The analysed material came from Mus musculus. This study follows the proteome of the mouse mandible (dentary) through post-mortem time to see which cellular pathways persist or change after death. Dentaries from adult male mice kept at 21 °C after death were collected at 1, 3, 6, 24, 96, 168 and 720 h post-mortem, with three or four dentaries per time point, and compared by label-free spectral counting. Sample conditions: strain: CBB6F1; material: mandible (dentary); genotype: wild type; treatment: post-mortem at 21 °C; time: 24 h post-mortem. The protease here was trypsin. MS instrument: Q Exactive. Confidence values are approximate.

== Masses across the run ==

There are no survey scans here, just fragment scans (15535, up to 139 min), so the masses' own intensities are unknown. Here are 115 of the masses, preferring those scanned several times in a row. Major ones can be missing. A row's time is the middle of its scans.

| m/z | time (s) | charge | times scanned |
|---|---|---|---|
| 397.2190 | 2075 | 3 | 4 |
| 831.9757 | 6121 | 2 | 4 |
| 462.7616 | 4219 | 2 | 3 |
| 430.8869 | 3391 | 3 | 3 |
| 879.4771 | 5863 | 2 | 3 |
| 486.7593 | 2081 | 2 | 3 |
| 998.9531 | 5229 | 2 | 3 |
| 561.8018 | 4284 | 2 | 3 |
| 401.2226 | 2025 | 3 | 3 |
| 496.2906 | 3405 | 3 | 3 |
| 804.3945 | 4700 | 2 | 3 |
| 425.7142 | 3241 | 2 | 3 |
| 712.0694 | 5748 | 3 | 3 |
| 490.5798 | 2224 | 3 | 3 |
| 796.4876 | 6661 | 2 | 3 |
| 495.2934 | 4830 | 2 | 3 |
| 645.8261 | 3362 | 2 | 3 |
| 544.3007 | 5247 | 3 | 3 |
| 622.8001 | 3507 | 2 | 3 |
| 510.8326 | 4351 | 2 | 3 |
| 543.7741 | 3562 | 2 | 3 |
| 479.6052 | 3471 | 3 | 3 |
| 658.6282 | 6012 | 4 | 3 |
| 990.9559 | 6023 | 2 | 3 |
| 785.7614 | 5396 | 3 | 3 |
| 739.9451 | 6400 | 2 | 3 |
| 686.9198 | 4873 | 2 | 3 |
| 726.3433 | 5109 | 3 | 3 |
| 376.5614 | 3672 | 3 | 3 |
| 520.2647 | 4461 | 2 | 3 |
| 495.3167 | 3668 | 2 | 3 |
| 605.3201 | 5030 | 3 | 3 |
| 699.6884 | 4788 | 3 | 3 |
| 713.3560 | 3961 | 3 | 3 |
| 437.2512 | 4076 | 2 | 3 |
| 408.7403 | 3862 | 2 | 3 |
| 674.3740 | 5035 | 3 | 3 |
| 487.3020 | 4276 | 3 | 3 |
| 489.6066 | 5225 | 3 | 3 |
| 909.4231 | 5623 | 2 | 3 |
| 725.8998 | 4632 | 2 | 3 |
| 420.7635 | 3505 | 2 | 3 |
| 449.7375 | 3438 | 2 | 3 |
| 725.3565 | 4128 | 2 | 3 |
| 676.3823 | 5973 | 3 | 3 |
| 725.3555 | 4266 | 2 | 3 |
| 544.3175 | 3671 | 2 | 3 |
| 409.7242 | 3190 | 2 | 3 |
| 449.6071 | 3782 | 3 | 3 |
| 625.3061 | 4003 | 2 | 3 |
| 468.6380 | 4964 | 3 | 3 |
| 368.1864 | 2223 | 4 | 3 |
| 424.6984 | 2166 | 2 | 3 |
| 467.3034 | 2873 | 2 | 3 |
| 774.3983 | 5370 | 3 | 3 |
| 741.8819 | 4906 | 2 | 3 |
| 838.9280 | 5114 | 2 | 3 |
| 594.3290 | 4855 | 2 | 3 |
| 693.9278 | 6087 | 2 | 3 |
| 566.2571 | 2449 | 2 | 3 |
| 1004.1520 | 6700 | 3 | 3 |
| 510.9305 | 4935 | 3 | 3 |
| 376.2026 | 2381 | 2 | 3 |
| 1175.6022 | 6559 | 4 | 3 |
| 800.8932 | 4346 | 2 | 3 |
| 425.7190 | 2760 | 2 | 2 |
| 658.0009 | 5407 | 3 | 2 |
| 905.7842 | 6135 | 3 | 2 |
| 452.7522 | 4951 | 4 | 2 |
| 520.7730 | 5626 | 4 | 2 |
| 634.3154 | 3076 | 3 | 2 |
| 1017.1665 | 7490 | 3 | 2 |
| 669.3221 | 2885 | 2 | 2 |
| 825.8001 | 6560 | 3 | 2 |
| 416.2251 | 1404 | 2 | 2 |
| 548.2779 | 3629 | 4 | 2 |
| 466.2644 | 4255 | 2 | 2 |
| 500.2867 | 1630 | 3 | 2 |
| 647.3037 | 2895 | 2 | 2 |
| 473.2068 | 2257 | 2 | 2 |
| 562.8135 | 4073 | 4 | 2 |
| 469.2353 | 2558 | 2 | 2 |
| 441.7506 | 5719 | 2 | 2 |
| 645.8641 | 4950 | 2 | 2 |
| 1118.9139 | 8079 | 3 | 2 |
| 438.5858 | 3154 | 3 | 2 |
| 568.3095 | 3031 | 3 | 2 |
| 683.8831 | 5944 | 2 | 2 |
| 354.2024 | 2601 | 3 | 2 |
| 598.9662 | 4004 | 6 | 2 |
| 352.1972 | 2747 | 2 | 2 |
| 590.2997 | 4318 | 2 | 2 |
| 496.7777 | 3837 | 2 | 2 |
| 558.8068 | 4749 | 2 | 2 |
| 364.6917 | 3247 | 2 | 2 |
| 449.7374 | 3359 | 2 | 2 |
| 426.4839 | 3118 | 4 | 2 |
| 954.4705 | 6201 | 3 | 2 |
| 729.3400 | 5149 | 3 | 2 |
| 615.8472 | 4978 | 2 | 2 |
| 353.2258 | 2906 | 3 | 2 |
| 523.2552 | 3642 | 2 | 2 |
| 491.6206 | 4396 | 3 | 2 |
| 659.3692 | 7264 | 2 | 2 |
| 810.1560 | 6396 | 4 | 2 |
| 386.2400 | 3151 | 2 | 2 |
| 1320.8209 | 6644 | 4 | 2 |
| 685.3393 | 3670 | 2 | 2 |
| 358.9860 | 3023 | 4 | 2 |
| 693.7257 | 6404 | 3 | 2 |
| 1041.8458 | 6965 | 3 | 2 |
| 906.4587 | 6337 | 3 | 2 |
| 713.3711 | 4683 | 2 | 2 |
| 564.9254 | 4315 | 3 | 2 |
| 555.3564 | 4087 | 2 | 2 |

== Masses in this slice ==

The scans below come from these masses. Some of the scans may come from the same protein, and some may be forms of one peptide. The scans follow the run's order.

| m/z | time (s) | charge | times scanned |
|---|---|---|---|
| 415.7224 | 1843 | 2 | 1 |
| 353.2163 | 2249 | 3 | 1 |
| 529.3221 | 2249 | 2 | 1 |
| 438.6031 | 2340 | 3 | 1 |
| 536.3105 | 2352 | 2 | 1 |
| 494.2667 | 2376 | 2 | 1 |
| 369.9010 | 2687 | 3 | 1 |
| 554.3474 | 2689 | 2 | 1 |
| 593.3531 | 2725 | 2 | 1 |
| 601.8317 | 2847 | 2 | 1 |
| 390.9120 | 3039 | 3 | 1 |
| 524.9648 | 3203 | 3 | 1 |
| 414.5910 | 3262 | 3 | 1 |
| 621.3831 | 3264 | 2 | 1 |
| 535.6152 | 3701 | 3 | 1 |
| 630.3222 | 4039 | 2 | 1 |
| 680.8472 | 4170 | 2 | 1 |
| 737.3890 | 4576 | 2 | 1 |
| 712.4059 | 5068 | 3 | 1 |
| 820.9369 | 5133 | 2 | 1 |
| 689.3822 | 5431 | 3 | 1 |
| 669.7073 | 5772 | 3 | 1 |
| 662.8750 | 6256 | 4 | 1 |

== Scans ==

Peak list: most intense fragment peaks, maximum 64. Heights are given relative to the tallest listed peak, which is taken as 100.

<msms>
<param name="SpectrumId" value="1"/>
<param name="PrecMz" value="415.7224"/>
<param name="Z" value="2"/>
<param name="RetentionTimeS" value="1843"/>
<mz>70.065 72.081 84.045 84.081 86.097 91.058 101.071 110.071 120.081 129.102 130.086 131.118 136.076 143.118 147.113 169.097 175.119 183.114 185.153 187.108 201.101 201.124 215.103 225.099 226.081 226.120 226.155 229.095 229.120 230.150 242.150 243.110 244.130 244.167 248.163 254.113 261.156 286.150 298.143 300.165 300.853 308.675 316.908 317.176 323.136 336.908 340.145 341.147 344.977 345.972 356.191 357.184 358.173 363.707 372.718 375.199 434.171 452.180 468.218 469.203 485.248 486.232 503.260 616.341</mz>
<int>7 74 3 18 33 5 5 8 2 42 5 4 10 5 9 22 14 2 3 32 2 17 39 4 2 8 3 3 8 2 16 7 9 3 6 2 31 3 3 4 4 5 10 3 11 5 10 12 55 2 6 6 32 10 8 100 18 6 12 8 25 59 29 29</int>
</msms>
Candidate sequences:
1. VDLQNNK 0.98
Source protein: Asporin (Aspn, Q99MQ4)
Annotation:
- 72.081: Imm-V
- 84.045: Imm-Q-NH3
- 84.081: Imm-K-NH3
- 86.097: Imm-L/I
- 101.071: Imm-Q
- 129.102: y1-H2O
- 130.086: y1-NH3
- 147.113: y1
- 187.108: a2
- 201.101: int NN-CO
- 201.124: int DL-CO
- 215.103: b2
- 229.095: int NN
- 229.120: int DL
- 242.150: int LQ
- 243.110: int QN
- 244.130: y2-NH3
- 261.156: y2
- 300.165: y5-NH3²⁺
- 308.675: y5²⁺
- 356.191: int LQN
- 357.184: y6-H2O²⁺
- 358.173: y3-NH3
- 375.199: y3
- 485.248: y4-H2O
- 486.232: y4-NH3
- 503.260: y4
- 616.341: y5

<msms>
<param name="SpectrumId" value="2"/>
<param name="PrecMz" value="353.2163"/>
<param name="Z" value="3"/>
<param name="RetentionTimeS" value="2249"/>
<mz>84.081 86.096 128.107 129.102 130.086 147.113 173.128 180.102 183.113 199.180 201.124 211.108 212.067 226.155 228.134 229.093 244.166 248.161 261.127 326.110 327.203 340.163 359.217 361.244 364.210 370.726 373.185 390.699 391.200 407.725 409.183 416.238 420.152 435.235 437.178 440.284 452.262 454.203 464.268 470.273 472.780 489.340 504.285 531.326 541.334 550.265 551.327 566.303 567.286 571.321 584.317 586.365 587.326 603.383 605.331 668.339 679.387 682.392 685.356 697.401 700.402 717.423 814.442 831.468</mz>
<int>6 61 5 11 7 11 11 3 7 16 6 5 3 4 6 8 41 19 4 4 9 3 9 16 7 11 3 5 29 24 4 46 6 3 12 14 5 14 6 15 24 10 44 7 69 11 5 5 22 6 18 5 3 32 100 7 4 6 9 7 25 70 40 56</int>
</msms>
Candidate sequences:
1. ILNNNKLTK 0.99
Source protein: Asporin (Aspn, Q99MQ4)
Annotation:
- 84.081: Imm-K-NH3
- 86.096: Imm-L/I
- 129.102: y1-H2O
- 130.086: y1-NH3
- 147.113: y1
- 199.180: a2
- 228.134: int LN
- 229.093: int NN
- 248.161: y2
- 359.217: y6²⁺
- 361.244: y3
- 407.725: y7-NH3²⁺
- 416.238: y7²⁺
- 464.268: y8-NH3²⁺
- 470.273: int NNKL
- 472.780: y8²⁺
- 489.340: y4
- 603.383: y5
- 679.387: b6-H2O
- 697.401: b6
- 700.402: y6-NH3
- 717.423: y6
- 814.442: y7-NH3
- 831.468: y7

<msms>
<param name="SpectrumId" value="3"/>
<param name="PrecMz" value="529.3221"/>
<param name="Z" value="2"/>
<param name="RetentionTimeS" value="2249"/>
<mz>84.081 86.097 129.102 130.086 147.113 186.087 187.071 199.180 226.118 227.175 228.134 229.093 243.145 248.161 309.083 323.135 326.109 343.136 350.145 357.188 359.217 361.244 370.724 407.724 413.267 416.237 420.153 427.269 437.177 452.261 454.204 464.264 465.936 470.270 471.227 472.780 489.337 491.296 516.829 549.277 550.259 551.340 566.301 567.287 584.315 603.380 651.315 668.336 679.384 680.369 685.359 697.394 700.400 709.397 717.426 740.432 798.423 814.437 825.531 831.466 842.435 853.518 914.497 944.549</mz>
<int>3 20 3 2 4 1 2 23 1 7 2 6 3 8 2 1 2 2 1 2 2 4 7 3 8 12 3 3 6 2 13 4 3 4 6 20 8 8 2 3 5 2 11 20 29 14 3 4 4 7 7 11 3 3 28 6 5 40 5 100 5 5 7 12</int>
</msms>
Same neutral mass as scan 2, at another charge and at about the same time. Recurring here: that scan's y3, y4, y5, y6, y6²⁺, y7, y7²⁺ and y8²⁺.
Candidate sequences:
1. ILNNNKLTK 0.99
Source protein: Asporin (Aspn, Q99MQ4)
Annotation:
- 84.081: Imm-K-NH3
- 86.097: Imm-L/I
- 129.102: y1-H2O
- 130.086: y1-NH3
- 147.113: y1
- 199.180: a2
- 227.175: b2
- 228.134: int LN
- 229.093: int NN
- 243.145: int NK
- 248.161: y2
- 343.136: int NNN
- 357.188: int NNK
- 359.217: y6²⁺
- 361.244: y3
- 407.724: y7-NH3²⁺
- 416.237: y7²⁺
- 464.264: y8-NH3²⁺
- 470.270: int NNKL
- 471.227: int NNNK
- 472.780: y8²⁺
- 489.337: y4
- 603.380: y5
- 679.384: b6-H2O
- 680.369: b6-NH3
- 697.394: b6
- 700.400: y6-NH3
- 717.426: y6
- 814.437: y7-NH3
- 831.466: y7
- 944.549: y8

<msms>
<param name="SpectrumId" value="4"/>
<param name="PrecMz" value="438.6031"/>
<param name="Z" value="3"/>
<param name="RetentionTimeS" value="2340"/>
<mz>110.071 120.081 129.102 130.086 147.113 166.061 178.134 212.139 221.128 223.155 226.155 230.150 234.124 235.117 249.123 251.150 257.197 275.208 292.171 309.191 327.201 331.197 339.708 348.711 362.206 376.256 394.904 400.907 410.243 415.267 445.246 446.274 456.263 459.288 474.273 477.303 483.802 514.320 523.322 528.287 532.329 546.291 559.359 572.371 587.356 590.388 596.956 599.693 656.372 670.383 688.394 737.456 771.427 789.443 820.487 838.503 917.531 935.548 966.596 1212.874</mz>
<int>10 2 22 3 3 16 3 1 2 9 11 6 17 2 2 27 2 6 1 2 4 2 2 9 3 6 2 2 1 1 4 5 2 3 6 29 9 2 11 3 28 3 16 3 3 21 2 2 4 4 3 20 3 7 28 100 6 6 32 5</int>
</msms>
Candidate sequences:
1. IHPKTFLTTKK 0.99
Source protein: Asporin (Aspn, Q99MQ4)
Annotation:
- 110.071: Imm-H
- 120.081: Imm-F
- 129.102: y1-H2O
- 130.086: y1-NH3
- 147.113: y1
- 221.128: int TF-CO
- 223.155: a2
- 226.155: int PK
- 230.150: y4-H2O²⁺
- 235.117: int HP
- 249.123: int TF
- 251.150: b2
- 257.197: y2-H2O
- 275.208: y2
- 309.191: int PKT-H2O
- 327.201: int PKT
- 331.197: int TTK
- 362.206: int TFL
- 376.256: y3
- 400.907: y10³⁺
- 410.243: b7-H2O²⁺
- 459.288: y4-H2O
- 474.273: int PKTF
- 477.303: y4
- 483.802: y8²⁺
- 523.322: y9-H2O²⁺
- 532.329: y9²⁺
- 572.371: y5-H2O
- 587.356: int PKTFL
- 590.388: y5
- 737.456: y6
- 838.503: y7
- 966.596: y8

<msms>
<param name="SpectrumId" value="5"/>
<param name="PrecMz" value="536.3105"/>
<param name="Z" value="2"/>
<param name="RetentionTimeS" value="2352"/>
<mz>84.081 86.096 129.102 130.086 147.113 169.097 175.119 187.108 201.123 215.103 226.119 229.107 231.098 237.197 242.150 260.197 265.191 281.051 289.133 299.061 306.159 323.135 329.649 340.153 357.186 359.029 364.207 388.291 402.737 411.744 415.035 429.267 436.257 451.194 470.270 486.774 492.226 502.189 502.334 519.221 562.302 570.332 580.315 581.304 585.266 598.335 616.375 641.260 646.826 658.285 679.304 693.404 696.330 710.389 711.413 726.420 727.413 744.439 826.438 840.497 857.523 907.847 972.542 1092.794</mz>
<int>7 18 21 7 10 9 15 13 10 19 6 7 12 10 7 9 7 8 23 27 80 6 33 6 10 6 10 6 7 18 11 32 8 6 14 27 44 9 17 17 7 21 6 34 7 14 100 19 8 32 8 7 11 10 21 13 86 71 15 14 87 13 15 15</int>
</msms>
Compared with scan 1, the neutral mass is about 241.18 Da heavier. Recurring here: scan 1's b2 and y1. Shifted by that mass, divided by the ion's charge: that scan's y2 to 502.334 (y4 here), y3 to 616.375 (y5 here), y4 to 744.439 (y6 here), y5 to 857.523 (y7 here), y5²⁺ to 429.267 (y7²⁺ here).
Candidate sequences:
1. VDLQNNKIK 0.99
Source protein: Asporin (Aspn, Q99MQ4)
Annotation:
- 84.081: Imm-K-NH3
- 86.096: Imm-L/I
- 129.102: y1-H2O
- 130.086: y1-NH3
- 147.113: y1
- 187.108: a2
- 215.103: b2
- 242.150: int LQ
- 260.197: y2
- 357.186: int NNK
- 364.207: y6-NH3²⁺
- 388.291: y3
- 429.267: y7²⁺
- 470.270: int NNKI
- 486.774: y8²⁺
- 502.334: y4
- 616.375: y5
- 727.413: y6-NH3
- 744.439: y6
- 840.497: y7-NH3
- 857.523: y7
- 972.542: y8

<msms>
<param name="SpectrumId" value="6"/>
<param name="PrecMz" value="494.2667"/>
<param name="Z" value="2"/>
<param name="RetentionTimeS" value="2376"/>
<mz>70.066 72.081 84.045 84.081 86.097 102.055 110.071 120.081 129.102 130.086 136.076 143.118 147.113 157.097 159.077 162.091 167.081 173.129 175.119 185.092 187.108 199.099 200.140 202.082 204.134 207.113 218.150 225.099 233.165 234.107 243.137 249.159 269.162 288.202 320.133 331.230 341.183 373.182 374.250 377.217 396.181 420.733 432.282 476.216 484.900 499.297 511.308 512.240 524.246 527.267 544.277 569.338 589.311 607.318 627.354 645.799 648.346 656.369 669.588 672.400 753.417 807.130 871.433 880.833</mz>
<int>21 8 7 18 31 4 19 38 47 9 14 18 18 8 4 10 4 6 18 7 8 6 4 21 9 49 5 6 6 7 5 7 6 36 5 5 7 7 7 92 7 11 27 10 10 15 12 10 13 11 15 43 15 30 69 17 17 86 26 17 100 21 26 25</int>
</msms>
Candidate sequences:
1. FSPSHTALK 0.99
Source protein: Asporin (Aspn, Q99MQ4)
Annotation:
- 70.066: Imm-P
- 84.081: Imm-K-NH3
- 86.097: Imm-L/I
- 110.071: Imm-H
- 120.081: Imm-F
- 129.102: y1-H2O
- 130.086: y1-NH3
- 147.113: y1
- 157.097: int SP-CO
- 167.081: int SP-H2O
- 185.092: int SP
- 207.113: a2
- 225.099: int SH
- 331.230: y3
- 377.217: y7²⁺
- 420.733: y8²⁺
- 432.282: y4
- 569.338: y5
- 607.318: int PSHTAL
- 656.369: y6
- 753.417: y7

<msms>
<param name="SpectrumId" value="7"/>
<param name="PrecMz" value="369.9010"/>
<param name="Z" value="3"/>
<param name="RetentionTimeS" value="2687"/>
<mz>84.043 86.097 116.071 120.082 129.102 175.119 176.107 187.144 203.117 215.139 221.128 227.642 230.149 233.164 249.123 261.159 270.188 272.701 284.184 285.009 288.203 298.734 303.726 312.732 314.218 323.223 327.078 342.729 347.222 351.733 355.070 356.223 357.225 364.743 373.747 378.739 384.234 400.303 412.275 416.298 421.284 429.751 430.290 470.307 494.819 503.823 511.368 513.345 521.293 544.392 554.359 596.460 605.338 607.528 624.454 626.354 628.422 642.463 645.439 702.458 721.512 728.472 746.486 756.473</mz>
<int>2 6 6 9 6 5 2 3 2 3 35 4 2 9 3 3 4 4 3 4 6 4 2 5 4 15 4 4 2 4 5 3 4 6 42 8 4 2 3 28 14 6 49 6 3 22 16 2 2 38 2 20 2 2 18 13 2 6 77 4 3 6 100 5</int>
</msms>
Candidate sequences:
1. TFLTTKKLR 0.99
Source protein: Asporin (Aspn, Q99MQ4)
Annotation:
- 86.097: Imm-L/I
- 120.082: Imm-F
- 175.119: y1
- 187.144: int LT-CO
- 215.139: int LT
- 221.128: a2
- 230.149: int TK
- 233.164: int FL-CO
- 249.123: b2
- 261.159: int FL
- 272.701: y4²⁺
- 288.203: y2
- 314.218: y5-H2O²⁺
- 323.223: y5²⁺
- 364.743: y6-H2O²⁺
- 373.747: y6²⁺
- 416.298: y3
- 421.284: y7-H2O²⁺
- 430.290: y7²⁺
- 494.819: y8-H2O²⁺
- 503.823: y8²⁺
- 544.392: y4
- 645.439: y5
- 728.472: y6-H2O
- 746.486: y6

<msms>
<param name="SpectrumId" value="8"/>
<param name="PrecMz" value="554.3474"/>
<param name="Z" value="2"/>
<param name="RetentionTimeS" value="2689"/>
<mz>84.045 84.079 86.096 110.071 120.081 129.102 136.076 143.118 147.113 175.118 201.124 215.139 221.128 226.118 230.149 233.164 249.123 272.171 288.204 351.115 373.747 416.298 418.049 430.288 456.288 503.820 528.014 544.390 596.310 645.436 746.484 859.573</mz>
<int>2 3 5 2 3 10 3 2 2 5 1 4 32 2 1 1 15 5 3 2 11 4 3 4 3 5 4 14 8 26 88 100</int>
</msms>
Same neutral mass as scan 7, at another charge and at about the same time. Recurring here: that scan's y2, y3, y4, y5, y6, y6²⁺, y7²⁺ and y8²⁺.
Candidate sequences:
1. TFLTTKKLR 0.99
Source protein: Asporin (Aspn, Q99MQ4)
Annotation:
- 84.079: Imm-K-NH3
- 86.096: Imm-L/I
- 120.081: Imm-F
- 175.118: y1
- 215.139: int LT
- 221.128: a2
- 230.149: int TK
- 249.123: b2
- 288.204: y2
- 373.747: y6²⁺
- 416.298: y3
- 430.288: y7²⁺
- 503.820: y8²⁺
- 544.390: y4
- 645.436: y5
- 746.484: y6
- 859.573: y7

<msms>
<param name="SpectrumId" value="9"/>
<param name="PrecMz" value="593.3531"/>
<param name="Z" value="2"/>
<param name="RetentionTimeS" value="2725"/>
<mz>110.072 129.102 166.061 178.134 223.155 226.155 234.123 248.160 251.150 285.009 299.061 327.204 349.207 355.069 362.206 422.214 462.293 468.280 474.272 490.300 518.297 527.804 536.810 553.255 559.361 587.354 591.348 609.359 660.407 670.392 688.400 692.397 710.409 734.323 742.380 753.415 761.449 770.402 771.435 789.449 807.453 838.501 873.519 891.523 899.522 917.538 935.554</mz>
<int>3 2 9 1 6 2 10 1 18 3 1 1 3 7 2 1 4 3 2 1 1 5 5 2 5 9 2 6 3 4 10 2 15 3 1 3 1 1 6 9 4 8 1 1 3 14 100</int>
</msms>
Against scan 4, this peptide measures about 128.10 Da lighter. Shared peaks include scan 4's b2. Moved by the same mass: that scan's y3 to 248.160 (y2 here), y4 to 349.207 (y3 here), y5 to 462.293 (y4 here), y6 to 609.359 (y5 here), y7 to 710.409 (y6 here).
Candidate sequences:
1. IHPKTFLTTK 0.99
Source protein: Asporin (Aspn, Q99MQ4)
Annotation:
- 110.072: Imm-H
- 129.102: y1-H2O
- 223.155: a2
- 226.155: int PK
- 248.160: y2
- 251.150: b2
- 327.204: int PKT
- 349.207: y3
- 362.206: int TFL
- 462.293: y4
- 468.280: y8²⁺
- 474.272: int PKTF
- 490.300: int KTFL
- 527.804: y9-H2O²⁺
- 536.810: y9²⁺
- 587.354: int PKTFL
- 591.348: y5-H2O
- 609.359: y5
- 688.400: int PKTFLT
- 692.397: y6-H2O
- 710.409: y6
- 838.501: y7
- 917.538: y8-H2O
- 935.554: y8

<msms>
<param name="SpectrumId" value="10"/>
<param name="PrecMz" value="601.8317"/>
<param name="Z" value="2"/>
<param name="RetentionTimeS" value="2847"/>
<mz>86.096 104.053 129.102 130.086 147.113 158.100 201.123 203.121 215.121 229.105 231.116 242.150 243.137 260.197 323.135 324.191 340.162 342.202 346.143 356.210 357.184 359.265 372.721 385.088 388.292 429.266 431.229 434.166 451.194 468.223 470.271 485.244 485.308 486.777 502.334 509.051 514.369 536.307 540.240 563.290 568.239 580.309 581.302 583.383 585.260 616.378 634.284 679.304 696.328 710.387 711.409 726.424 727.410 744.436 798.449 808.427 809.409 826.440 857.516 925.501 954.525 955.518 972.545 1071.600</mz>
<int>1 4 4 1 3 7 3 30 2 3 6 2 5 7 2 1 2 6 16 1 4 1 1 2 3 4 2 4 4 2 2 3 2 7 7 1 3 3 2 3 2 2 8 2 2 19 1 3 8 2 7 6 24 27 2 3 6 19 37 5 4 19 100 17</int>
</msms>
Relative to scan 5, the neutral mass is about 131.04 Da heavier. Recurring here: scan 5's y3, y4, y5, y6, y7, y7²⁺, y8 and y8²⁺. Shifted by that mass: scan 5's b2 to 346.143 (b3 here).
Candidate sequences:
1. MVDLQNNKIK 0.99
Source protein: Asporin (Aspn, Q99MQ4)
Annotation:
- 86.096: Imm-L/I
- 104.053: Imm-M
- 129.102: y1-H2O
- 130.086: y1-NH3
- 147.113: y1
- 203.121: a2
- 231.116: b2
- 242.150: int LQ
- 260.197: y2
- 346.143: b3
- 372.721: y6²⁺
- 388.292: y3
- 429.266: y7²⁺
- 470.271: int NNKI
- 485.244: int QNNK
- 485.308: y4-NH3
- 486.777: y8²⁺
- 502.334: y4
- 536.307: y9²⁺
- 616.378: y5
- 727.410: y6-NH3
- 744.436: y6
- 857.516: y7
- 955.518: y8-NH3
- 972.545: y8

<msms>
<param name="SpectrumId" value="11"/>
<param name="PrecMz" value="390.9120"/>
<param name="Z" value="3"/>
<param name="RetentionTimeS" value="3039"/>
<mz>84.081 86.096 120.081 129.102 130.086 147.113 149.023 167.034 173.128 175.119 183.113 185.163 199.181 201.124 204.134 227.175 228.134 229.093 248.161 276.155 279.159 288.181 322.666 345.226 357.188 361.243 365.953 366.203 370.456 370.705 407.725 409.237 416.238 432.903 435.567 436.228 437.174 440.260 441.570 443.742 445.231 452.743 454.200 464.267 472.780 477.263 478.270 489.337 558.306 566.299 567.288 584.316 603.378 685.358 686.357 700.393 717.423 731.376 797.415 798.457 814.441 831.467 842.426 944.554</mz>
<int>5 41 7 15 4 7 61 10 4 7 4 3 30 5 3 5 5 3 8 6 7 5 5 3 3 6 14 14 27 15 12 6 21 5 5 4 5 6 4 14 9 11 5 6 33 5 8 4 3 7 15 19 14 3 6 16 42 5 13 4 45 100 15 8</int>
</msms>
Relative to scan 3, the neutral mass is about 113.08 Da heavier. The peaks in common include scan 3's y3, y4, y5, y6, y7, y7²⁺, y8 and y8²⁺.
Candidate sequences:
1. LILNNNKLTK 0.99
Source protein: Asporin (Aspn, Q99MQ4)
Annotation:
- 84.081: Imm-K-NH3
- 86.096: Imm-L/I
- 129.102: y1-H2O
- 130.086: y1-NH3
- 147.113: y1
- 199.181: a2
- 227.175: b2
- 228.134: int LN
- 229.093: int NN
- 248.161: y2
- 357.188: int NNK
- 361.243: y3
- 407.725: y7-NH3²⁺
- 416.238: y7²⁺
- 464.267: y8-NH3²⁺
- 472.780: y8²⁺
- 489.337: y4
- 603.378: y5
- 700.393: y6-NH3
- 717.423: y6
- 814.441: y7-NH3
- 831.467: y7
- 944.554: y8

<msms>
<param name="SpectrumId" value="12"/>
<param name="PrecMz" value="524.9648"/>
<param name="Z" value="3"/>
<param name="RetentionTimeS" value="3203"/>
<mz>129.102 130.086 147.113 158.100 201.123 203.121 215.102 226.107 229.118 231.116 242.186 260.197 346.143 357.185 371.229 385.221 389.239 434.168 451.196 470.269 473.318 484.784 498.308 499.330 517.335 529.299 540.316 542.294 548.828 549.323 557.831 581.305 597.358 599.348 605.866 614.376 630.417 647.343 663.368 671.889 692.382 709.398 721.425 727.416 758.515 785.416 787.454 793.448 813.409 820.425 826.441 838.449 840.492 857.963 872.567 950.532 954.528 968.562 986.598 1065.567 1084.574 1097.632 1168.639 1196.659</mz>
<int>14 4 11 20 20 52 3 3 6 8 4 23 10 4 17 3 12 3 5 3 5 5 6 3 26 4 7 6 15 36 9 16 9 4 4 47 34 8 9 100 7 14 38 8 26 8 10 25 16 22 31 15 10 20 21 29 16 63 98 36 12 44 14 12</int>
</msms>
Against scan 10, this peptide measures about 370.22 Da heavier. The peaks in common include that scan's b2, b3, y1 and y2. Moved by the same mass, divided by the ion's charge: scan 10's y3 to 758.515 (y6 here), y5 to 986.598 (y8 here), y6²⁺ to 557.831 (y9²⁺ here), y7²⁺ to 614.376 (y10²⁺ here), y8²⁺ to 671.889 (y11²⁺ here).
Candidate sequences:
1. MVDLQNNKIKEIK 0.99
Source protein: Asporin (Aspn, Q99MQ4)
Annotation:
- 129.102: y1-H2O
- 130.086: y1-NH3
- 147.113: y1
- 201.123: int DL-CO
- 203.121: a2
- 215.102: int VD
- 229.118: int DL
- 231.116: b2
- 242.186: y2-H2O
- 260.197: y2
- 346.143: b3
- 357.185: int NNK
- 371.229: y3-H2O
- 389.239: y3
- 470.269: int NNKI
- 499.330: y4-H2O
- 517.335: y4
- 548.828: y9-H2O²⁺
- 549.323: y9-NH3²⁺
- 557.831: y9²⁺
- 605.866: y10-NH3²⁺
- 614.376: y10²⁺
- 630.417: y5
- 663.368: y11-NH3²⁺
- 671.889: y11²⁺
- 721.425: y12²⁺
- 758.515: y6
- 986.598: y8
- 1097.632: y9-NH3

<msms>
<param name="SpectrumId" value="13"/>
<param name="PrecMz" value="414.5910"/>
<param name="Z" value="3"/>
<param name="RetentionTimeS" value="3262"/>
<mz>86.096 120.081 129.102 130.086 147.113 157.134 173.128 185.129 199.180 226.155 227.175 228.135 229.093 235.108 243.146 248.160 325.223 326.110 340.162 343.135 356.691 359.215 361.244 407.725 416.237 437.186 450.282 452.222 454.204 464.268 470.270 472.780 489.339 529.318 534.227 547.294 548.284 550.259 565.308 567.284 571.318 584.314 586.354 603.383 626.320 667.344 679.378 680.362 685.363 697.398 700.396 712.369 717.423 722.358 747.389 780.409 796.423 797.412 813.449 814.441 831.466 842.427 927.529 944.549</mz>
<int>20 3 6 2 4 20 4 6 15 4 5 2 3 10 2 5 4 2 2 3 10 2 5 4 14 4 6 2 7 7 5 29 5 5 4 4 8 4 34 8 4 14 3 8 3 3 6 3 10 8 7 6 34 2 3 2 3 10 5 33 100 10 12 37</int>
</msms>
Relative to scan 11, the neutral mass is about 71.04 Da heavier. The peaks in common include that scan's y3, y4, y5, y6, y7, y7²⁺, y8 and y8²⁺.
Candidate sequences:
1. ALILNNNKLTK 0.99
Source protein: Asporin (Aspn, Q99MQ4)
Annotation:
- 86.096: Imm-L/I
- 129.102: y1-H2O
- 130.086: y1-NH3
- 147.113: y1
- 157.134: a2
- 185.129: b2
- 199.180: int LI-CO
- 227.175: int LI
- 228.135: int LN
- 229.093: int NN
- 243.146: int NK
- 248.160: y2
- 343.135: int NNN
- 359.215: y6²⁺
- 361.244: y3
- 407.725: y7-NH3²⁺
- 416.237: y7²⁺
- 464.268: y8-NH3²⁺
- 470.270: int NNKL
- 472.780: y8²⁺
- 489.339: y4
- 529.318: y9²⁺
- 586.354: y5-NH3
- 603.383: y5
- 700.396: y6-NH3
- 717.423: y6
- 813.449: y7-H2O
- 814.441: y7-NH3
- 831.466: y7
- 927.529: y8-NH3
- 944.549: y8

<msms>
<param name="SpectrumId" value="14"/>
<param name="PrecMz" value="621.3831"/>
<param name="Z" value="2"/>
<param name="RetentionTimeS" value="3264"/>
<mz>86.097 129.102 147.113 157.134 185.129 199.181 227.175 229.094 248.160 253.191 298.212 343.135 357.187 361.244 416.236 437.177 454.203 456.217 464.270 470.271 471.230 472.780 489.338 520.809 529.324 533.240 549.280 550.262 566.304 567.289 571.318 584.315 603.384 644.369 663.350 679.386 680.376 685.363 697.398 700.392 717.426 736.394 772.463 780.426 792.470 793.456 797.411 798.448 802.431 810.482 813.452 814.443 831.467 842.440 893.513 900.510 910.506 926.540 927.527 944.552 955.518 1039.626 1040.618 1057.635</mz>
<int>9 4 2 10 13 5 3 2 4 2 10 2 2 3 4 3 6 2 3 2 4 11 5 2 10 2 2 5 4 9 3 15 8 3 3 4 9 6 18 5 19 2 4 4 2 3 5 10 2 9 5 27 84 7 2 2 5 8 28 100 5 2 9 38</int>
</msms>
Same neutral mass as scan 13, at another charge and at about the same time. Recurring here: that scan's y4, y5, y6, y7, y7²⁺, y8, y8²⁺ and y9²⁺.
Candidate sequences:
1. ALILNNNKLTK 0.99
Source protein: Asporin (Aspn, Q99MQ4)
Annotation:
- 86.097: Imm-L/I
- 129.102: y1-H2O
- 147.113: y1
- 157.134: a2
- 185.129: b2
- 199.181: int LI-CO
- 227.175: int LI
- 229.094: int NN
- 248.160: y2
- 298.212: b3
- 343.135: int NNN
- 357.187: int NNK
- 361.244: y3
- 416.236: y7²⁺
- 456.217: int LNNN
- 464.270: y8-NH3²⁺
- 470.271: int NNKL
- 471.230: int NNNK
- 472.780: y8²⁺
- 489.338: y4
- 520.809: y9-NH3²⁺
- 529.324: y9²⁺
- 603.384: y5
- 717.426: y6
- 736.394: b7-NH3
- 813.452: y7-H2O
- 814.443: y7-NH3
- 831.467: y7
- 926.540: y8-H2O
- 927.527: y8-NH3
- 944.552: y8
- 1039.626: y9-H2O
- 1040.618: y9-NH3
- 1057.635: y9

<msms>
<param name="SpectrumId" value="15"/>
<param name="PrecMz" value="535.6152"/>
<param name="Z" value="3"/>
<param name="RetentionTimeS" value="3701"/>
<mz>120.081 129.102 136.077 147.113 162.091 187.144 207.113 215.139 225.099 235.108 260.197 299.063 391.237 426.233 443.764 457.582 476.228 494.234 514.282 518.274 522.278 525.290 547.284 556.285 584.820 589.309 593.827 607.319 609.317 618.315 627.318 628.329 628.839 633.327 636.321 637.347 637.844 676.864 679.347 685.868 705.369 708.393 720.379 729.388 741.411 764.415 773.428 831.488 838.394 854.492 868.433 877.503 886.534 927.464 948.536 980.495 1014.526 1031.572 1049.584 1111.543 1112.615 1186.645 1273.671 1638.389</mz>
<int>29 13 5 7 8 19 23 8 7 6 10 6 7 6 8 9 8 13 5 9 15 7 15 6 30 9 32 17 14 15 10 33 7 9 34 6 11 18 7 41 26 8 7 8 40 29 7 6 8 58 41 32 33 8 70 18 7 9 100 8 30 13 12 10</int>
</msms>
Compared with scan 6, the neutral mass is about 617.30 Da heavier. The peaks in common include that scan's y1. Shifted by that mass, divided by the ion's charge: that scan's y3 to 948.536 (y8 here), y4 to 1049.584 (y9 here), y5 to 1186.645 (y10 here), y6 to 1273.671 (y11 here), y7²⁺ to 685.868 (y12²⁺ here).
Candidate sequences:
1. FSPSHTALKNMMLK 0.99
Source protein: Asporin (Aspn, Q99MQ4)
Annotation:
- 120.081: Imm-F
- 129.102: y1-H2O
- 147.113: y1
- 207.113: a2
- 225.099: int SH
- 235.108: b2
- 260.197: y2
- 391.237: y3
- 457.582: y12³⁺
- 494.234: int PSHTA
- 522.278: y4
- 525.290: y9²⁺
- 584.820: y10-H2O²⁺
- 593.827: y10²⁺
- 607.319: int PSHTAL
- 636.321: y5
- 637.347: y11²⁺
- 676.864: y12-H2O²⁺
- 685.868: y12²⁺
- 720.379: y13-H2O²⁺
- 729.388: y13²⁺
- 764.415: y6
- 877.503: y7
- 948.536: y8
- 1031.572: y9-H2O
- 1049.584: y9
- 1186.645: y10
- 1273.671: y11

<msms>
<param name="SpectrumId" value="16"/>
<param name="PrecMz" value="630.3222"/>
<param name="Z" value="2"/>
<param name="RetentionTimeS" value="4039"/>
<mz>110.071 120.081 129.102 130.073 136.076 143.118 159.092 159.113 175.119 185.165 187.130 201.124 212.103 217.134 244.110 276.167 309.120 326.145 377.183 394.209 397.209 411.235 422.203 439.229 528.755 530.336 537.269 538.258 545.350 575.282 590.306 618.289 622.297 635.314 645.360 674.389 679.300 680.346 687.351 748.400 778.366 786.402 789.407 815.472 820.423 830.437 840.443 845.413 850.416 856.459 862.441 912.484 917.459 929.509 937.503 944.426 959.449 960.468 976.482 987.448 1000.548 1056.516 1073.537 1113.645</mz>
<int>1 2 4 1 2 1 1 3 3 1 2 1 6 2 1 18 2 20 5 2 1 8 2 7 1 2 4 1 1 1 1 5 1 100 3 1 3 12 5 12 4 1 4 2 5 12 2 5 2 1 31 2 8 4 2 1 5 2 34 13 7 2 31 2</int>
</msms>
Candidate sequences:
1. SVPNNIPFDTR 0.99
Source protein: Asporin (Aspn, Q99MQ4)
Annotation:
- 120.081: Imm-F
- 159.113: a2
- 175.119: y1
- 212.103: int PN
- 276.167: y2
- 326.145: int PNN
- 439.229: int PNNI
- 528.755: y9-NH3²⁺
- 537.269: y9²⁺
- 538.258: y4
- 618.289: y5-NH3
- 635.314: y5
- 748.400: y6
- 845.413: y7-NH3
- 862.441: y7
- 959.449: y8-NH3
- 976.482: y8
- 1056.516: y9-NH3
- 1073.537: y9

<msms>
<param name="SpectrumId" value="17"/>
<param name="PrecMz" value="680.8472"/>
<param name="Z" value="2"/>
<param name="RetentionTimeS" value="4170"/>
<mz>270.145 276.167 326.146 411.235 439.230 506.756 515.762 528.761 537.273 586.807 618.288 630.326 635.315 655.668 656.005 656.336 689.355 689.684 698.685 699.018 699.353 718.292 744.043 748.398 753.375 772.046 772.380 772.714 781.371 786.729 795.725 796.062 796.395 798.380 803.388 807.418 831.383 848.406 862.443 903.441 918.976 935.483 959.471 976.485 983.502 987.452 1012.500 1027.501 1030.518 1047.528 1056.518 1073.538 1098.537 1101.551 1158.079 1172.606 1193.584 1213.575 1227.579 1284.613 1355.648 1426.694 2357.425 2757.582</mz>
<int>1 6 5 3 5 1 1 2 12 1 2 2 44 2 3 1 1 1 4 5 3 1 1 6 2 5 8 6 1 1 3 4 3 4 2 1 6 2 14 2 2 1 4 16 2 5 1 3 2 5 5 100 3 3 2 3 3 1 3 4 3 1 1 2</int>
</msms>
Against scan 16, the neutral mass is about 101.05 Da heavier. Shared peaks include scan 16's y2, y5, y6, y7, y8, y9 and y9²⁺.
Candidate sequences:
1. TSVPNNIPFDTR 0.99
Source protein: Asporin (Aspn, Q99MQ4)
Annotation:
- 270.145: b3-H2O
- 276.167: y2
- 326.146: int PNN
- 439.230: int PNNI
- 528.761: y9-NH3²⁺
- 537.273: y9²⁺
- 586.807: y10²⁺
- 618.288: y5-NH3
- 630.326: y11²⁺
- 635.315: y5
- 748.398: y6
- 862.443: y7
- 976.485: y8
- 1056.518: y9-NH3
- 1073.538: y9
- 1172.606: y10

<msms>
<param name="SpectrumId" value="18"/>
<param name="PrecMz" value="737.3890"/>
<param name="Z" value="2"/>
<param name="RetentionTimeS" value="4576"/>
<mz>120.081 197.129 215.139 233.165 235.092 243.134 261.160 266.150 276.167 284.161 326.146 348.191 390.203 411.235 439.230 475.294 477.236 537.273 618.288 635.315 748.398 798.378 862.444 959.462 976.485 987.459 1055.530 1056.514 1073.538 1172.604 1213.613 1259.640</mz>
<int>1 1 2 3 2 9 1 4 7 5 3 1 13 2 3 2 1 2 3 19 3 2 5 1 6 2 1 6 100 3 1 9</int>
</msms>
Against scan 17, this peptide measures about 113.08 Da heavier. Recurring here: that scan's y2, y5, y6, y7, y8, y9, y9²⁺ and y10.
Candidate sequences:
1. LTSVPNNIPFDTR 0.99
Source protein: Asporin (Aspn, Q99MQ4)
Annotation:
- 120.081: Imm-F
- 197.129: b2-H2O
- 215.139: b2
- 276.167: y2
- 284.161: b3-H2O
- 326.146: int PNN
- 439.230: int PNNI
- 537.273: y9²⁺
- 618.288: y5-NH3
- 635.315: y5
- 748.398: y6
- 862.444: y7
- 959.462: y8-NH3
- 976.485: y8
- 1055.530: y9-H2O
- 1056.514: y9-NH3
- 1073.538: y9
- 1172.604: y10
- 1259.640: y11

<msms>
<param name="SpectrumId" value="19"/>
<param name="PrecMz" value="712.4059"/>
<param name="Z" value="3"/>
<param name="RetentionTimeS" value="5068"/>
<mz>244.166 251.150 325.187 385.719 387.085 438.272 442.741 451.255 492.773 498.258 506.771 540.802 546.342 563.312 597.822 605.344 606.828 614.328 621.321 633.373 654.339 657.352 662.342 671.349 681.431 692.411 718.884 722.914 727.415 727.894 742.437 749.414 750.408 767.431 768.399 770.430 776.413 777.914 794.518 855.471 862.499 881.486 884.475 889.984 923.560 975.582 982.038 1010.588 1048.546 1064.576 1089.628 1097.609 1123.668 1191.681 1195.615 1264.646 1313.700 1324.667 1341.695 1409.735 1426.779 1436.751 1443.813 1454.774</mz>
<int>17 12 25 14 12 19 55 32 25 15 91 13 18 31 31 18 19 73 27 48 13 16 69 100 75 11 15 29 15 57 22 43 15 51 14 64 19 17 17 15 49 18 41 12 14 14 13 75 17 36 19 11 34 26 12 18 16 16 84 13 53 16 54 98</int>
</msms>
Candidate sequences:
1. RLYLSHNQLSEIPLNLPK 0.99
Source protein: Asporin (Aspn, Q99MQ4)
Annotation:
- 244.166: y2
- 325.187: int PLN
- 385.719: b6²⁺
- 438.272: int IPLN
- 442.741: b7²⁺
- 498.258: b8-NH3²⁺
- 506.771: b8²⁺
- 546.342: b4
- 563.312: b9²⁺
- 597.822: b10-H2O²⁺
- 606.828: b10²⁺
- 633.373: b5
- 662.342: b11-H2O²⁺
- 671.349: b11²⁺
- 681.431: y6
- 718.884: b12-H2O²⁺
- 727.894: b12²⁺
- 742.437: a6
- 770.430: b6
- 776.413: b13²⁺
- 794.518: y7
- 884.475: b7
- 889.984: b15²⁺
- 923.560: y8
- 1010.588: y9
- 1123.668: y10
- 1195.615: b10-NH3
- 1313.700: a11
- 1324.667: b11-NH3
- 1341.695: b11
- 1426.779: a12
- 1454.774: b12

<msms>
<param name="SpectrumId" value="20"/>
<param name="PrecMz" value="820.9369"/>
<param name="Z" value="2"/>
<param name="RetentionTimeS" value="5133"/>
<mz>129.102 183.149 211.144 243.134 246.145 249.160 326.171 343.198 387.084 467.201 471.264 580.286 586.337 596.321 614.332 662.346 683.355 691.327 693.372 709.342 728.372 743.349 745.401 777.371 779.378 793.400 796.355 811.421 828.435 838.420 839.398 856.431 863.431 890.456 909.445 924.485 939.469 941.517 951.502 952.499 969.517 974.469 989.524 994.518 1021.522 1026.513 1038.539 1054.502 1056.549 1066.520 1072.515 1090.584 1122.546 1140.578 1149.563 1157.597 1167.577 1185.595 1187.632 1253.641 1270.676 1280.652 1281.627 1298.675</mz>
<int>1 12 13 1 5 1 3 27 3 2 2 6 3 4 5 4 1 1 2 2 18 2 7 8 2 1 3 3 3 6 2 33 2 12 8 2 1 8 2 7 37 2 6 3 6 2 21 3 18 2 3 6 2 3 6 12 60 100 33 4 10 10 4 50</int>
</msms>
Candidate sequences:
1. LYLSHNQLSEIPLN 0.99
Source protein: Asporin (Aspn, Q99MQ4)
Annotation:
- 183.149: int IP-CO
- 211.144: int IP
- 243.134: int EI
- 246.145: y2
- 249.160: a2
- 326.171: y3-NH3
- 343.198: y3
- 467.201: int SHNQ
- 586.337: a5
- 596.321: b5-H2O
- 614.332: b5
- 728.372: b6
- 828.435: a7
- 838.420: b7-H2O
- 839.398: b7-NH3
- 856.431: b7
- 941.517: a8
- 951.502: b8-H2O
- 969.517: b8
- 1038.539: b9-H2O
- 1056.549: b9
- 1157.597: a10
- 1167.577: b10-H2O
- 1185.595: b10
- 1270.676: a11
- 1298.675: b11

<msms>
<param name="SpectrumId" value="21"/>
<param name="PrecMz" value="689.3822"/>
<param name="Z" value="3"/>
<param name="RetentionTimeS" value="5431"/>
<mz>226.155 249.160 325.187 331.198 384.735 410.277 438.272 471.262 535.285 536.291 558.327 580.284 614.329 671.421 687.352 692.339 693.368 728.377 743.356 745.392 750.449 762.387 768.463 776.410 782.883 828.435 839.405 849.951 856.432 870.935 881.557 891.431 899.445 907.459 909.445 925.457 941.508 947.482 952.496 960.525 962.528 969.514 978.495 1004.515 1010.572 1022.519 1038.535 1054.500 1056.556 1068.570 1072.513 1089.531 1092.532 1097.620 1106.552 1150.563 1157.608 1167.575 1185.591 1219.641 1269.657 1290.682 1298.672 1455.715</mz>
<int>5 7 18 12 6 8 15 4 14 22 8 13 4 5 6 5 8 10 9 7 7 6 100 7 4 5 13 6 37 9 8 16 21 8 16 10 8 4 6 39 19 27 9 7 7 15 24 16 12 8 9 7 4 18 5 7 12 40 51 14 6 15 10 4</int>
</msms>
Relative to scan 20, the neutral mass is about 425.27 Da heavier. Shared peaks include that scan's b5, b6, b7, b8, b9, b10 and b11. Shifted by that mass: scan 20's y2 to 671.421 (y6 here), y3 to 768.463 (y7 here).
Candidate sequences:
1. LYLSHNQLSEIPLNLPKS 0.99
Source protein: Asporin (Aspn, Q99MQ4)
Annotation:
- 226.155: int PK
- 249.160: a2
- 325.187: int PLN
- 331.198: y3
- 384.735: y7²⁺
- 438.272: int IPLN
- 558.327: y5
- 614.329: b5
- 671.421: y6
- 728.377: b6
- 750.449: y7-H2O
- 768.463: y7
- 828.435: a7
- 839.405: b7-NH3
- 856.432: b7
- 881.557: y8
- 952.496: b8-NH3
- 969.514: b8
- 1038.535: b9-H2O
- 1056.556: b9
- 1097.620: y10
- 1167.575: b10-H2O
- 1185.591: b10
- 1298.672: b11

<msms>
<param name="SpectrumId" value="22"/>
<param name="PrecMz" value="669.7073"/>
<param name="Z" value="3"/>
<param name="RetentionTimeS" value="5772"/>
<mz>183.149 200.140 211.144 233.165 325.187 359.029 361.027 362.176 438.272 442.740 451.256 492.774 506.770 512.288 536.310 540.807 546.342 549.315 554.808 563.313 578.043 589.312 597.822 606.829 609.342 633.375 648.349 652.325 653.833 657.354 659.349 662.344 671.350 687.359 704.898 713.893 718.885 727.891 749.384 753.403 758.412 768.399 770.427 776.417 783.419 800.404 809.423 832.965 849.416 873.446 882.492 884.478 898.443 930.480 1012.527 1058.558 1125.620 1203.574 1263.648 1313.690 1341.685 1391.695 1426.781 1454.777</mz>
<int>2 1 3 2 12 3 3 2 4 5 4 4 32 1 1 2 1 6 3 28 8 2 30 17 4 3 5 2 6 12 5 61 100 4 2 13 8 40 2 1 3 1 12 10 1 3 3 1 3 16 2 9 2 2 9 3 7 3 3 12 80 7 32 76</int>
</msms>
Relative to scan 19, the neutral mass is about 128.10 Da lighter. Shared peaks include scan 19's b8²⁺, b9²⁺, b10²⁺, b11, b11²⁺, b12, b12²⁺ and b13²⁺. Moved by the same mass: scan 19's y9 to 882.492 (y8 here).
Candidate sequences:
1. RLYLSHNQLSEIPLNLP 0.99
Source protein: Asporin (Aspn, Q99MQ4)
Annotation:
- 211.144: y2-H2O
- 325.187: y3-H2O
- 438.272: y4-H2O
- 442.740: b7²⁺
- 506.770: b8²⁺
- 536.310: y5-NH3
- 546.342: b4
- 563.313: b9²⁺
- 597.822: b10-H2O²⁺
- 606.829: b10²⁺
- 633.375: b5
- 662.344: b11-H2O²⁺
- 671.350: b11²⁺
- 718.885: b12-H2O²⁺
- 727.891: b12²⁺
- 753.403: b6-NH3
- 770.427: b6
- 776.417: b13²⁺
- 832.965: b14²⁺
- 882.492: y8
- 884.478: b7
- 1012.527: b8
- 1125.620: b9
- 1313.690: a11
- 1341.685: b11
- 1426.781: a12
- 1454.777: b12

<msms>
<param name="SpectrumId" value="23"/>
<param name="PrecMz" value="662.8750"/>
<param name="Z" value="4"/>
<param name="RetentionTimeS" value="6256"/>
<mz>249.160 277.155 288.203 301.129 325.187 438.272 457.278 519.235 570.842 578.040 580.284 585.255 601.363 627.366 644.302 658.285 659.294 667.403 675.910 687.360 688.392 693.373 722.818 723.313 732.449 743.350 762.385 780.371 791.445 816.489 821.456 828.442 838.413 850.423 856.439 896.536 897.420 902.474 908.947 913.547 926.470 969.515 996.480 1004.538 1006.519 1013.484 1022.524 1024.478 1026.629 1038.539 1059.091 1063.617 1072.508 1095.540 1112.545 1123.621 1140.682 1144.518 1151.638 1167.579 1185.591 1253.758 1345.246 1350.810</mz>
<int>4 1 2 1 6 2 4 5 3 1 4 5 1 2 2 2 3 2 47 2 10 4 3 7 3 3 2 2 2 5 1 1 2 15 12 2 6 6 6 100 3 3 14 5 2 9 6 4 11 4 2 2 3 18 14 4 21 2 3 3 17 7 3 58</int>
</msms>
Compared with scan 21, this peptide measures about 582.35 Da heavier. Shared peaks include scan 21's b7, b8 and b10. Moved by the same mass, divided by the ion's charge: that scan's y3 to 913.547 (y8 here), y5 to 1140.682 (y10 here), y6 to 1253.758 (y11 here), y7 to 1350.810 (y12 here), y7²⁺ to 675.910 (y12²⁺ here).
Candidate sequences:
1. LYLSHNQLSEIPLNLPKSLAELR 0.99
Source protein: Asporin (Aspn, Q99MQ4)
Annotation:
- 249.160: a2
- 277.155: b2
- 288.203: y2
- 325.187: int PLN
- 438.272: int IPLN
- 457.278: y8²⁺
- 570.842: y10²⁺
- 601.363: y5
- 667.403: y12-NH3²⁺
- 675.910: y12²⁺
- 688.392: y6
- 732.449: y13²⁺
- 791.445: y21³⁺
- 816.489: y7
- 828.442: a7
- 838.413: b7-H2O
- 856.439: b7
- 913.547: y8
- 969.515: b8
- 1026.629: y9
- 1038.539: b9-H2O
- 1140.682: y10
- 1167.579: b10-H2O
- 1185.591: b10
- 1253.758: y11
- 1350.810: y12

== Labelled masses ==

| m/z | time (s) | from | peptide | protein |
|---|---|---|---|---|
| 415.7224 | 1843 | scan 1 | VDLQNNK | Aspn |
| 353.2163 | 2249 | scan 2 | ILNNNKLTK | Aspn |
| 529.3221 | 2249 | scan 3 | ILNNNKLTK | Aspn |
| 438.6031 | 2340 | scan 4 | IHPKTFLTTKK | Aspn |
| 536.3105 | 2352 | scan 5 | VDLQNNKIK | Aspn |
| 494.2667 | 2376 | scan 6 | FSPSHTALK | Aspn |
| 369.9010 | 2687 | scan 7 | TFLTTKKLR | Aspn |
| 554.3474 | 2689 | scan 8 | TFLTTKKLR | Aspn |
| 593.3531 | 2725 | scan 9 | IHPKTFLTTK | Aspn |
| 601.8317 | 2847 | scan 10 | MVDLQNNKIK | Aspn |
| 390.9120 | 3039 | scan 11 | LILNNNKLTK | Aspn |
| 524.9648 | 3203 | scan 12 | MVDLQNNKIKEIK | Aspn |
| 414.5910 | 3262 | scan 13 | ALILNNNKLTK | Aspn |
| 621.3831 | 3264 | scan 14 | ALILNNNKLTK | Aspn |
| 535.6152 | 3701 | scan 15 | FSPSHTALKNMMLK | Aspn |
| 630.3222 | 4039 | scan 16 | SVPNNIPFDTR | Aspn |
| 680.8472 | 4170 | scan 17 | TSVPNNIPFDTR | Aspn |
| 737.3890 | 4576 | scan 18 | LTSVPNNIPFDTR | Aspn |
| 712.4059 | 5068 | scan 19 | RLYLSHNQLSEIPLNLPK | Aspn |
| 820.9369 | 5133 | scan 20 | LYLSHNQLSEIPLN | Aspn |
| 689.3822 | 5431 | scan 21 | LYLSHNQLSEIPLNLPKS | Aspn |
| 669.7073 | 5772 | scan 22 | RLYLSHNQLSEIPLNLP | Aspn |
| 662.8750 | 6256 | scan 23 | LYLSHNQLSEIPLNLPKSLAELR | Aspn |

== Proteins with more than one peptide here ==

- Scans 1, 2, 3, 4, 5, 6, 7, 8, 9, 10, 11, 12, 13, 14, 15, 16, 17, 18, 19, 20, 21, 22 and 23: 20 peptides of Asporin (Aspn, Q99MQ4). These scans cover residues 19-32, 86-111 and 123-170 of its 373 residues.